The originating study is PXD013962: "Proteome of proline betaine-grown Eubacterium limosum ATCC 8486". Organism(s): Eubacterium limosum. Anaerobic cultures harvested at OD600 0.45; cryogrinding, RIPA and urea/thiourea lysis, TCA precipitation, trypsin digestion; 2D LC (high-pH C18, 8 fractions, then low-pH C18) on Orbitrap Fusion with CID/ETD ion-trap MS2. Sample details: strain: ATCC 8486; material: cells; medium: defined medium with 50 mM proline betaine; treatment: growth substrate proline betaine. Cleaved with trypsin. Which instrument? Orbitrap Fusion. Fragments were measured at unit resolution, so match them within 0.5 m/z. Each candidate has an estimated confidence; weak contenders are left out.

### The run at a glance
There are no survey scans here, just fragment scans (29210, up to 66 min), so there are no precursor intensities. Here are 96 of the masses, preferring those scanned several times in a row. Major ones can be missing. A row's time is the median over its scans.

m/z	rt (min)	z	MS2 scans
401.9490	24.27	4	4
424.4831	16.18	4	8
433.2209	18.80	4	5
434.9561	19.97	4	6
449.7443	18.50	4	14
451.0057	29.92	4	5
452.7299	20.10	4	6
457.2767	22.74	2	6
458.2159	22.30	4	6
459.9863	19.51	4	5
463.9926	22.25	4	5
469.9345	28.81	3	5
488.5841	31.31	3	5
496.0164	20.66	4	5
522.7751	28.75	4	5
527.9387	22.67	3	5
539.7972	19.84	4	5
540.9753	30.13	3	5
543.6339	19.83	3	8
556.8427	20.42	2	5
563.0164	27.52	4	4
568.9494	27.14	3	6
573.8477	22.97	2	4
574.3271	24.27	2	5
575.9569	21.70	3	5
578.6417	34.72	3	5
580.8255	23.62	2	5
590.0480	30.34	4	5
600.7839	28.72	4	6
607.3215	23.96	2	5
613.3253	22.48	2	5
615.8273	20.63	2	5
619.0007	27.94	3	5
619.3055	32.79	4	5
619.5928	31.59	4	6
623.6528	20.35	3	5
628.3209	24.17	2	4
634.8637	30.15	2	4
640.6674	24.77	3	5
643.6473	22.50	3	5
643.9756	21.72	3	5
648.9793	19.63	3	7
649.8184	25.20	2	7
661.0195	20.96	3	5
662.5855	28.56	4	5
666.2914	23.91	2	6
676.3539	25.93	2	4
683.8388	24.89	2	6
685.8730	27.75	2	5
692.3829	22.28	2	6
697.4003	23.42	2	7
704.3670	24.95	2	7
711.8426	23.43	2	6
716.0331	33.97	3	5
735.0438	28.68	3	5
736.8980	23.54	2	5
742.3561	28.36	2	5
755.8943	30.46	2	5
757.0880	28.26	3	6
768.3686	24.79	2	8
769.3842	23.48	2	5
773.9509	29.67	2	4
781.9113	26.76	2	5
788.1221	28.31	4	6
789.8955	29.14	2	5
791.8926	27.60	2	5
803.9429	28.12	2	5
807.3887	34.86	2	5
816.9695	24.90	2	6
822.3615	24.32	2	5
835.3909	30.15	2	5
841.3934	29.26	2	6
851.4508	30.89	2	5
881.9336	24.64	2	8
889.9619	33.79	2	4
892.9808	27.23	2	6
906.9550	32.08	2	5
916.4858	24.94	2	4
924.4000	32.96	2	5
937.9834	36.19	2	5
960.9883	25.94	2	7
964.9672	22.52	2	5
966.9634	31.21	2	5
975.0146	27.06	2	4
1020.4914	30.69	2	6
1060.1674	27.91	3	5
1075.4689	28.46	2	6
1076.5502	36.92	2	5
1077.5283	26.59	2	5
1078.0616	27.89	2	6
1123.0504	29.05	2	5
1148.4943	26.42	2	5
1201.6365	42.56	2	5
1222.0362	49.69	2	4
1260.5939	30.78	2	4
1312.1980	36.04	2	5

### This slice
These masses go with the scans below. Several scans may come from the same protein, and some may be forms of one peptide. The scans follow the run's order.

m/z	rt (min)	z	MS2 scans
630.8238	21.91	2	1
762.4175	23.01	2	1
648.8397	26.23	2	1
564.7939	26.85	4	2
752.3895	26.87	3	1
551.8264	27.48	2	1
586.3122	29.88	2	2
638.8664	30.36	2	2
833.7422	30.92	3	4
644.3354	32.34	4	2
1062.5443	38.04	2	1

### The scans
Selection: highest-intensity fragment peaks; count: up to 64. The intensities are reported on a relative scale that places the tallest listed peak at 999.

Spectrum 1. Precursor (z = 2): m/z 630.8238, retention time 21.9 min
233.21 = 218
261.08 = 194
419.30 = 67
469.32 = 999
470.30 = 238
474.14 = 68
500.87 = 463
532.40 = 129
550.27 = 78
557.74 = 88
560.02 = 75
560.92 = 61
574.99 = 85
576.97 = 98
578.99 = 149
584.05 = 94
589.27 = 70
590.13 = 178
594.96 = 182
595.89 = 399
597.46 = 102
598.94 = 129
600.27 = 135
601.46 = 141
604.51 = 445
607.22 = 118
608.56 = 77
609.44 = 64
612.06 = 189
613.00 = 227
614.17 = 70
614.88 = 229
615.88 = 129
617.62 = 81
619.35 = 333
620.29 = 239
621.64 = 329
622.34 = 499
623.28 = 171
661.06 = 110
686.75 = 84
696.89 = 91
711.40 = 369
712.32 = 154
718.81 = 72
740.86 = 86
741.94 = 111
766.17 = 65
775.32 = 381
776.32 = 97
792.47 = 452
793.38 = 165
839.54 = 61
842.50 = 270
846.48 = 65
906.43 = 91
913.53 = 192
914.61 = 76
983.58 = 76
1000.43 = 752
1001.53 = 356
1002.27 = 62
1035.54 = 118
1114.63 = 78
Proposed peptide: FISAMNQPPQK
Confidence: 99%
Assignments:
m/z 233.21: a2
m/z 261.08: b2
m/z 419.30: b4
m/z 469.32: y4
m/z 470.30: y4 iso1
m/z 500.87: y9²⁺
m/z 532.40: b5-H2O
m/z 550.27: b5
m/z 597.46: y5
m/z 621.64: prec-H2O²⁺
m/z 711.40: y6
m/z 712.32: y6 iso1
m/z 792.47: b7
m/z 793.38: b7 iso1
m/z 842.50: y7
m/z 913.53: y8
m/z 914.61: y8 iso1
m/z 983.58: y9-NH3
m/z 1000.43: y9
m/z 1001.53: y9 iso1
m/z 1114.63: b10

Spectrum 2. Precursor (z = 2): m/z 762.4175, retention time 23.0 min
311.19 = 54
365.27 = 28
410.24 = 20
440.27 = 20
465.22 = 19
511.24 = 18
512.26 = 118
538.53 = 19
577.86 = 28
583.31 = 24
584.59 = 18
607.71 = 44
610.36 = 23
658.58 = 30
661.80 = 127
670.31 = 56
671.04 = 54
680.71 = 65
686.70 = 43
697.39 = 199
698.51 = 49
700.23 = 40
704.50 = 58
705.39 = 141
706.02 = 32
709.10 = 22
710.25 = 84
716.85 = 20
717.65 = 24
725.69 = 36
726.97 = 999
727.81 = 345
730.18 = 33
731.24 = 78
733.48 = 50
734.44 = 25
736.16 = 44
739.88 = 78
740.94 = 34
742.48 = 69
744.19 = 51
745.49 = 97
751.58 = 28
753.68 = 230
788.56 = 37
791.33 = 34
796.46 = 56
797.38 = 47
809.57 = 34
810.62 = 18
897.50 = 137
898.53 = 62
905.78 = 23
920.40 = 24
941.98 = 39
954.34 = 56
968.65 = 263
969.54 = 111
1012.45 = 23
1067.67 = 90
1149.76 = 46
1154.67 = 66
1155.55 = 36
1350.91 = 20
Proposed peptide: ALGQSVATVNAHLSR
Confidence: 99%
Assignments:
m/z 440.27: b5-NH3
m/z 512.26: y4
m/z 577.86: y11²⁺
m/z 583.31: y5
m/z 610.36: b7-NH3
m/z 697.39: y6
m/z 698.51: y6 iso1
m/z 726.97: y14²⁺
m/z 753.68: prec-H2O²⁺
m/z 796.46: y7
m/z 809.57: b9-H2O
m/z 810.62: b9-H2O iso1
m/z 897.50: y8
m/z 898.53: y8 iso1
m/z 968.65: y9
m/z 969.54: y9 iso1
m/z 1012.45: b11
m/z 1067.67: y10
m/z 1149.76: b12
m/z 1154.67: y11
m/z 1155.55: y11 iso1

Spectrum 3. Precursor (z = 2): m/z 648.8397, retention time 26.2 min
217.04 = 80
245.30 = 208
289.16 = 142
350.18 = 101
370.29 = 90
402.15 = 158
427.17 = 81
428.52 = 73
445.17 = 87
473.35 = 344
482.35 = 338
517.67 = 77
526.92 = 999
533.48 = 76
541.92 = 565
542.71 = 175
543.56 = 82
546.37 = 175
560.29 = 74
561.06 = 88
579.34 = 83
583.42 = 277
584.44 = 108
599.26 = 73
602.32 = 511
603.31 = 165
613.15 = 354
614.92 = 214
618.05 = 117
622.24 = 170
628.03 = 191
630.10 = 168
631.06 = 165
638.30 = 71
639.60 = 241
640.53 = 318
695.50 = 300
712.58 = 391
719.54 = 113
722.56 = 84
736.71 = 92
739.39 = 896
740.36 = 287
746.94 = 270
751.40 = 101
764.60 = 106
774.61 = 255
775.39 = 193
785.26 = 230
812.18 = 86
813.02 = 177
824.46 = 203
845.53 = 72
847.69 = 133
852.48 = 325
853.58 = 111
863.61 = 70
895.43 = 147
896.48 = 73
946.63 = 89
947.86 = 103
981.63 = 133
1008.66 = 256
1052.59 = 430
Proposed peptide: MLAELHEALGGR
Confidence: 99%
Assignments:
m/z 217.04: a2
m/z 245.30: b2
m/z 289.16: y3
m/z 370.29: y7²⁺
m/z 402.15: y4
m/z 445.17: b4
m/z 473.35: y5
m/z 526.92: y10²⁺
m/z 533.48: b10²⁺
m/z 583.42: y11²⁺
m/z 602.32: y6
m/z 603.31: y6 iso1
m/z 695.50: b6
m/z 739.39: y7
m/z 740.36: y7 iso1
m/z 824.46: b7
m/z 852.48: y8
m/z 853.58: y8 iso1
m/z 895.43: b8
m/z 896.48: b8 iso1
m/z 981.63: y9
m/z 1008.66: b9
m/z 1052.59: y10

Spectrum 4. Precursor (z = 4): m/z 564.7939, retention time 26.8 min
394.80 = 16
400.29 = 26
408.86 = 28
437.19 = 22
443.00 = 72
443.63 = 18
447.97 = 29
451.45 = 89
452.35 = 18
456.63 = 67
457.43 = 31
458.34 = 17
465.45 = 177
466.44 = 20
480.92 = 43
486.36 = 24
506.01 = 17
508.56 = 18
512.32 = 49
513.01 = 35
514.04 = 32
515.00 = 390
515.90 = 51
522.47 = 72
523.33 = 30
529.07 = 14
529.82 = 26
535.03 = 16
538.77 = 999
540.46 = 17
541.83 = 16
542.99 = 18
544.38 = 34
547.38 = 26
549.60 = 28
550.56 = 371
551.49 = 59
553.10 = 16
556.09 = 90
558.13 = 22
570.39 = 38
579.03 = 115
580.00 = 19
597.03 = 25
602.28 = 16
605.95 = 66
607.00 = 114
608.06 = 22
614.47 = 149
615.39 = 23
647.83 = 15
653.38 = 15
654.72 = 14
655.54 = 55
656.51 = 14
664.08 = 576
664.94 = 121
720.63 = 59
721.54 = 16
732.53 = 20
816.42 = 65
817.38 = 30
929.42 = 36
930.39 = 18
Proposed peptide: SNHISNYINLAGTLNQDKPR at M+1
Confidence: 99%
Assignments:
m/z 400.29: y3
m/z 465.45: b8²⁺
m/z 515.00: y4
m/z 515.90: y4 iso1
m/z 550.56: y10²⁺
m/z 579.03: b10²⁺
m/z 607.00: y11²⁺
m/z 614.47: b11²⁺
m/z 664.08: y12²⁺
m/z 929.42: b8
m/z 930.39: b8 iso1

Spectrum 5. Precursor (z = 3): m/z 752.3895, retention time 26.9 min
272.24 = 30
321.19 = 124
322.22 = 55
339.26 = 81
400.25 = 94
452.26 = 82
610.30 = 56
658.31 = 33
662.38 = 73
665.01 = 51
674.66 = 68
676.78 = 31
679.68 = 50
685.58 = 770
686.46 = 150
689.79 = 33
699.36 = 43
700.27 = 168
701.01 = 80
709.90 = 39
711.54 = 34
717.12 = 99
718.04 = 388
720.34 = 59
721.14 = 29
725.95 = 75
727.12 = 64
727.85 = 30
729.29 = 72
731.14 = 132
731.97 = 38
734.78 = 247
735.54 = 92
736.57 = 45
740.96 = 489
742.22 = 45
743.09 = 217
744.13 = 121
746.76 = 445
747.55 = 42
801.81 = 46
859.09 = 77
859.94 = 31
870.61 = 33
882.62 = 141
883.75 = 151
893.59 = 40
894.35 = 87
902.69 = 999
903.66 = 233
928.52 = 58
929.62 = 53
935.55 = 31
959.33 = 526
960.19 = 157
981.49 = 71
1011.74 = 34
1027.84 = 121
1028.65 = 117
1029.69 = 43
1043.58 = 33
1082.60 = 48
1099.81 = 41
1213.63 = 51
Proposed peptide: SNHISNYINLAGTLNQDKPR
Confidence: 99%
Assignments:
m/z 272.24: y2
m/z 321.19: b3-H2O
m/z 339.26: b3
m/z 400.25: y3
m/z 452.26: b4
m/z 685.58: y18³⁺
m/z 740.96: b14-H2O²⁺
m/z 746.76: prec-H2O³⁺
m/z 859.09: y15²⁺
m/z 870.61: y7
m/z 902.69: y16²⁺
m/z 928.52: b17²⁺
m/z 959.33: y17²⁺
m/z 1027.84: y18²⁺
m/z 1043.58: b9
m/z 1099.81: y10

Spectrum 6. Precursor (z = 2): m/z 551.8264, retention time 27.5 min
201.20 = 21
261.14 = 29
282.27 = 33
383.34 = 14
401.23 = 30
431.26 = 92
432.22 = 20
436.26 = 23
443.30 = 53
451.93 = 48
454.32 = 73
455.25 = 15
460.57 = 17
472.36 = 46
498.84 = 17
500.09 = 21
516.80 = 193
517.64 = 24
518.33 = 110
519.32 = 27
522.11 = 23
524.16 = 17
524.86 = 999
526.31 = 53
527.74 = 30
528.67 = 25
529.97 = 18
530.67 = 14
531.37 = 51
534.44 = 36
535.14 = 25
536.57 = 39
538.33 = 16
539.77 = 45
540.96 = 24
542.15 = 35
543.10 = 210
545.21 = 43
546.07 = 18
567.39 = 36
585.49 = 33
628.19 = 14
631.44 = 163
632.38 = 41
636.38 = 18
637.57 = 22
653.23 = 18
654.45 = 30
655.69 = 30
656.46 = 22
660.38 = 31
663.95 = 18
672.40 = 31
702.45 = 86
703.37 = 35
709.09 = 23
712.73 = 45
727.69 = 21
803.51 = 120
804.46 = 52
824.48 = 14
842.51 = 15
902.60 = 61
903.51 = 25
Proposed peptide: LSVTAISGLGGK
Confidence: 99%
Assignments:
m/z 201.20: b2
m/z 261.14: y3
m/z 282.27: b3-H2O
m/z 401.23: b4
m/z 431.26: y5
m/z 432.22: y5 iso1
m/z 454.32: b5-H2O
m/z 455.25: b5-H2O iso1
m/z 472.36: b5
m/z 518.33: y6
m/z 519.32: y6 iso1
m/z 543.10: prec-H2O²⁺
m/z 567.39: b6-H2O
m/z 585.49: b6
m/z 631.44: y7
m/z 632.38: y7 iso1
m/z 654.45: b7-H2O
m/z 672.40: b7
m/z 702.45: y8
m/z 703.37: y8 iso1
m/z 803.51: y9
m/z 804.46: y9 iso1
m/z 824.48: b9-H2O
m/z 842.51: b9
m/z 902.60: y10
m/z 903.51: y10 iso1

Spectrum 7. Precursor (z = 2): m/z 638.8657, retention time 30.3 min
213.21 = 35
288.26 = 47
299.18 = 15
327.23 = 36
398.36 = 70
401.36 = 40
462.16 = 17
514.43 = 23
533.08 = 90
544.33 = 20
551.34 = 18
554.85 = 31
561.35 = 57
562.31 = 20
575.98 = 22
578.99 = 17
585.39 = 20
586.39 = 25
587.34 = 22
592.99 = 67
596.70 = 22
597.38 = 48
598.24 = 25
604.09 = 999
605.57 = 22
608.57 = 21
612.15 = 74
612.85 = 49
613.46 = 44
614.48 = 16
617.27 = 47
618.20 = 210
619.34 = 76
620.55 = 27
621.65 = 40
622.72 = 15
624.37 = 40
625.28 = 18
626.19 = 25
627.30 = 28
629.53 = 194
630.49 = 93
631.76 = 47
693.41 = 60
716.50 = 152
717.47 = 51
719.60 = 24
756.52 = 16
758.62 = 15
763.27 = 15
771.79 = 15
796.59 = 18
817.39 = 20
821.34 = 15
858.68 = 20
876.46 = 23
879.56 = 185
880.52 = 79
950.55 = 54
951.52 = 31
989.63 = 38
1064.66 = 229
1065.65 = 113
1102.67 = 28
Proposed peptide: IVNAYSDLILR
Confidence: 99%
Assignments:
m/z 213.21: b2
m/z 288.26: y2
m/z 327.23: b3
m/z 398.36: b4
m/z 401.36: y3
m/z 514.43: y4
m/z 533.08: y9²⁺
m/z 561.35: b5
m/z 562.31: b5 iso1
m/z 629.53: y5
m/z 630.49: y5 iso1
m/z 716.50: y6
m/z 717.47: y6 iso1
m/z 876.46: b8
m/z 879.56: y7
m/z 880.52: y7 iso1
m/z 950.55: y8
m/z 951.52: y8 iso1
m/z 989.63: b9
m/z 1064.66: y9
m/z 1065.65: y9 iso1
m/z 1102.67: b10

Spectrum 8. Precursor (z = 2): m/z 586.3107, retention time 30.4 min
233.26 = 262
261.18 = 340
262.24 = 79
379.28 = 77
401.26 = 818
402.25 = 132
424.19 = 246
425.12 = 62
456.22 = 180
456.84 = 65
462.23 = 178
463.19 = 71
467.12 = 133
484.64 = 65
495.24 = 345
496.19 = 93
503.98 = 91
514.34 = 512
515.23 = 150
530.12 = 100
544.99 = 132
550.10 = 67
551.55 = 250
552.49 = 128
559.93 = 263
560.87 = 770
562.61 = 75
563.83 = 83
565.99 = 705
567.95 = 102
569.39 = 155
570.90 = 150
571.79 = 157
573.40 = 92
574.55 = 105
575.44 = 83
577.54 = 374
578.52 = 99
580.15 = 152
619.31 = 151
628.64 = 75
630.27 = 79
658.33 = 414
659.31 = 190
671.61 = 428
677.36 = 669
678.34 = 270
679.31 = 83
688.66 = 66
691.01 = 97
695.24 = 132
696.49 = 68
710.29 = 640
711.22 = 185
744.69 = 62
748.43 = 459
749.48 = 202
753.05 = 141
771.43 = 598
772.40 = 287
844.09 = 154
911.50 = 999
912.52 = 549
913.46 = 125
Proposed peptide: LFYAYLPER
Confidence: 99%
Assignments:
m/z 233.26: a2
m/z 261.18: b2
m/z 401.26: y3
m/z 402.25: y3 iso1
m/z 424.19: b3
m/z 425.12: b3 iso1
m/z 456.22: y7²⁺
m/z 495.24: b4
m/z 496.19: b4 iso1
m/z 514.34: y4
m/z 515.23: y4 iso1
m/z 577.54: prec-H2O²⁺
m/z 630.27: a5
m/z 658.33: b5
m/z 659.31: b5 iso1
m/z 677.36: y5
m/z 678.34: y5 iso1
m/z 748.43: y6
m/z 749.48: y6 iso1
m/z 771.43: b6
m/z 772.40: b6 iso1
m/z 911.50: y7
m/z 912.52: y7 iso1

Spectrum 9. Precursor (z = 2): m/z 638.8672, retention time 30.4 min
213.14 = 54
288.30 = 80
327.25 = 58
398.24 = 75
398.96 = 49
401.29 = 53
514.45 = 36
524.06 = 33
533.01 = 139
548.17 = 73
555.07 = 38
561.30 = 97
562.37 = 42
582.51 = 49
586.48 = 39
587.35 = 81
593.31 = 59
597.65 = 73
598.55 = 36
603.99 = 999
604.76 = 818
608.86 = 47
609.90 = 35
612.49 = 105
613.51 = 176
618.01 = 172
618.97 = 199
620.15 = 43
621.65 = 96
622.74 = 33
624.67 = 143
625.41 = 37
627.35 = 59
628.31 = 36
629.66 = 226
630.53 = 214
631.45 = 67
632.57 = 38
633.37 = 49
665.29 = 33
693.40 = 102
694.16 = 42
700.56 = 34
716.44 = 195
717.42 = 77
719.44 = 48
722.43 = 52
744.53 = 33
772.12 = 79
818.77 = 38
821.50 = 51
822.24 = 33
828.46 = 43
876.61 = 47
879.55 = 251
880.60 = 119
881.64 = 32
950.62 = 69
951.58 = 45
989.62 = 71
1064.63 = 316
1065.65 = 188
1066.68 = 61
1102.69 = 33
Same precursor as scan 7 and at about the same time. Shared peaks include that scan's y2, y3, y4, y6, y7, y8, y9 and y9²⁺.
Proposed peptide: IVNAYSDLILR
Confidence: 99%
Assignments:
m/z 213.14: b2
m/z 288.30: y2
m/z 327.25: b3
m/z 398.24: b4
m/z 401.29: y3
m/z 514.45: y4
m/z 533.01: y9²⁺
m/z 561.30: b5
m/z 562.37: b5 iso1
m/z 582.51: y10²⁺
m/z 612.49: y5-NH3
m/z 716.44: y6
m/z 717.42: y6 iso1
m/z 876.61: b8
m/z 879.55: y7
m/z 880.60: y7 iso1
m/z 950.62: y8
m/z 951.58: y8 iso1
m/z 989.62: b9
m/z 1064.63: y9
m/z 1065.65: y9 iso1
m/z 1102.69: b10

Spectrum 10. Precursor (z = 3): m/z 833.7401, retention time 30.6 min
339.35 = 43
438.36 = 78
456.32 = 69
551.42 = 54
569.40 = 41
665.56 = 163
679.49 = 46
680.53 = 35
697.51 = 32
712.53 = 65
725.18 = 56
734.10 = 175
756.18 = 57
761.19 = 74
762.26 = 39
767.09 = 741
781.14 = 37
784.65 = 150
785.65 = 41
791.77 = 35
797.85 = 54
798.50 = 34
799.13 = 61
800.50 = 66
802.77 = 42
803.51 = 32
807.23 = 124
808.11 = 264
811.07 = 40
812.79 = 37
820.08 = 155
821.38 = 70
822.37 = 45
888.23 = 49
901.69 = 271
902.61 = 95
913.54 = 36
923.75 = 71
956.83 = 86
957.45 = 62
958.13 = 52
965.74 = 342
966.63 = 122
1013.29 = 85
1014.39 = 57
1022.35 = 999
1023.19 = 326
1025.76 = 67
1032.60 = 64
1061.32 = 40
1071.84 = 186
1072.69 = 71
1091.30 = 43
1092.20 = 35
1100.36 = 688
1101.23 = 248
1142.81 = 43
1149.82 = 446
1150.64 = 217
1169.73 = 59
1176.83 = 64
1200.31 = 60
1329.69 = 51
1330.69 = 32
Proposed peptide: none found

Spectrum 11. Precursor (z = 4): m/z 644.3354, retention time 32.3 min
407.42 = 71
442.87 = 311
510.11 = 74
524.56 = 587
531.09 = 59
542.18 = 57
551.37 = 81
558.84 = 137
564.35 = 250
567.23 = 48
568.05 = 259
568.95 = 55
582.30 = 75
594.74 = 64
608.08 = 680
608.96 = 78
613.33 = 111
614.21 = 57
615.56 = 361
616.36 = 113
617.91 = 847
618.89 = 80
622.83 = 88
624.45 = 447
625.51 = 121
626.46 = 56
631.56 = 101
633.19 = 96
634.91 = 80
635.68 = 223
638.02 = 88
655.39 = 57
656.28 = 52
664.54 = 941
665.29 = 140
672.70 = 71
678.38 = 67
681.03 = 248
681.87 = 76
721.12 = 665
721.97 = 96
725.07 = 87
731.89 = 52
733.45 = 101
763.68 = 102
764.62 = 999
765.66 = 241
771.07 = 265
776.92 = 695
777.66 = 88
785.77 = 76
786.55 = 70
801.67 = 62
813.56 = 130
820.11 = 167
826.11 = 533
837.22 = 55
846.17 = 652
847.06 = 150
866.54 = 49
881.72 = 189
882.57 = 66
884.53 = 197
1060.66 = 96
Proposed peptide: VFRPPSEAYSLIIQATVGC[Carbamidomethyl]SHNK
Confidence: 99%
Assignments:
m/z 407.42: b7²⁺
m/z 442.87: b8²⁺
m/z 524.56: b9²⁺
m/z 551.37: y10²⁺
m/z 568.05: b10²⁺
m/z 608.08: y11²⁺
m/z 615.56: b11-H2O²⁺
m/z 624.45: b11²⁺
m/z 664.54: y12²⁺
m/z 681.03: b12²⁺
m/z 721.12: y13²⁺
m/z 725.07: y20³⁺
m/z 764.62: y14²⁺
m/z 776.92: y21³⁺
m/z 801.67: b14²⁺
m/z 813.56: b7
m/z 826.11: y22³⁺
m/z 846.17: y15²⁺
m/z 866.54: b8-H2O
m/z 881.72: y16²⁺
m/z 884.53: b8

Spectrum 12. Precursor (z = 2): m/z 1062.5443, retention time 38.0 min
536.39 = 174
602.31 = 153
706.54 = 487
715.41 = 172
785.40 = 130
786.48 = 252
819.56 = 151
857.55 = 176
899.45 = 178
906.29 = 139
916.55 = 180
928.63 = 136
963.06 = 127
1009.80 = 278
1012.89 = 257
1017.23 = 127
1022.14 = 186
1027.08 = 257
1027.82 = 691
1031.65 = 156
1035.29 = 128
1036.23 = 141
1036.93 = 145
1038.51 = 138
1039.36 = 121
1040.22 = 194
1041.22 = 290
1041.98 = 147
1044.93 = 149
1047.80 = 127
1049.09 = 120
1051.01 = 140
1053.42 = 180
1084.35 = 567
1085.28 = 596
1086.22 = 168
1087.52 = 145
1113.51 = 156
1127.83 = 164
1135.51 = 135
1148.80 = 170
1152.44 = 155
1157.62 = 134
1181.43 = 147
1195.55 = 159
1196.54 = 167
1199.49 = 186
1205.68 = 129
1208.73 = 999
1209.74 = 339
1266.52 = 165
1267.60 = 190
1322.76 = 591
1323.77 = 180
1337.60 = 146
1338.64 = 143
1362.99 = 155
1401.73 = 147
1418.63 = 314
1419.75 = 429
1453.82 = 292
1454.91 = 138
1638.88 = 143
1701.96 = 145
Proposed peptide: TAEALNAMNPEYIGLLTFR
Confidence: 90%
Assignments:
m/z 536.39: y4
m/z 706.54: y6
m/z 785.40: b8-NH3
m/z 819.56: y7
m/z 899.45: b9-NH3
m/z 916.55: b9
m/z 1208.73: y10
m/z 1209.74: y10 iso1
m/z 1322.76: y11
m/z 1323.77: y11 iso1
m/z 1401.73: b13-NH3
m/z 1418.63: b13
m/z 1453.82: y12
m/z 1454.91: y12 iso1
m/z 1638.88: y14
m/z 1701.96: b16

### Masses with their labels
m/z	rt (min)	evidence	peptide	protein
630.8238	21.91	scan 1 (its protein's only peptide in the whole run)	FISAMNQPPQK	Sigma 54-interacting transcriptional regulator (A0ABT5UVU5) (rests on one peptide)
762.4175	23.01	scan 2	ALGQSVATVNAHLSR	RNA polymerase subunit sigma-24 (A0AAC9QWI4)
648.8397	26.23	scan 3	MLAELHEALGGR	Radical SAM protein (A0AAC9QXU8)
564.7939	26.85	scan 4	SNHISNYINLAGTLNQDKPR at M+1	Radical SAM protein (A0AAC9QXU8)
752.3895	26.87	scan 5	SNHISNYINLAGTLNQDKPR	Radical SAM protein (A0AAC9QXU8)
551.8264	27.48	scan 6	LSVTAISGLGGK	Radical SAM protein (A0AAC9QXU8)
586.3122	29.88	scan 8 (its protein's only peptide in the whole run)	LFYAYLPER	AI-2E family transporter (A0ABT5UL30) (rests on one peptide)
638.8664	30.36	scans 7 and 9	IVNAYSDLILR	RNA polymerase subunit sigma-24 (A0AAC9QWI4)
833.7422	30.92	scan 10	unlabelled	-
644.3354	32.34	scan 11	VFRPPSEAYSLIIQATVGC[Carbamidomethyl]SHNK	Radical SAM protein (A0AAC9QXU8)
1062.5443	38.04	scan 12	TAEALNAMNPEYIGLLTFR	Radical SAM protein (A0AAC9QXU8)

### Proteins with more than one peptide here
- Scans 2, 7 and 9: 2 peptides of RNA polymerase subunit sigma-24 (B2M23_16140, A0AAC9QWI4). These scans cover residues 12-22 and 132-146 of its 164 residues.
- Scans 3, 4, 5, 6, 11 and 12: 5 peptides of Radical SAM protein (B2M23_19360, A0AAC9QXU8). These scans cover residues 7-29, 164-175, 185-203 and 247-278 of its 294 residues.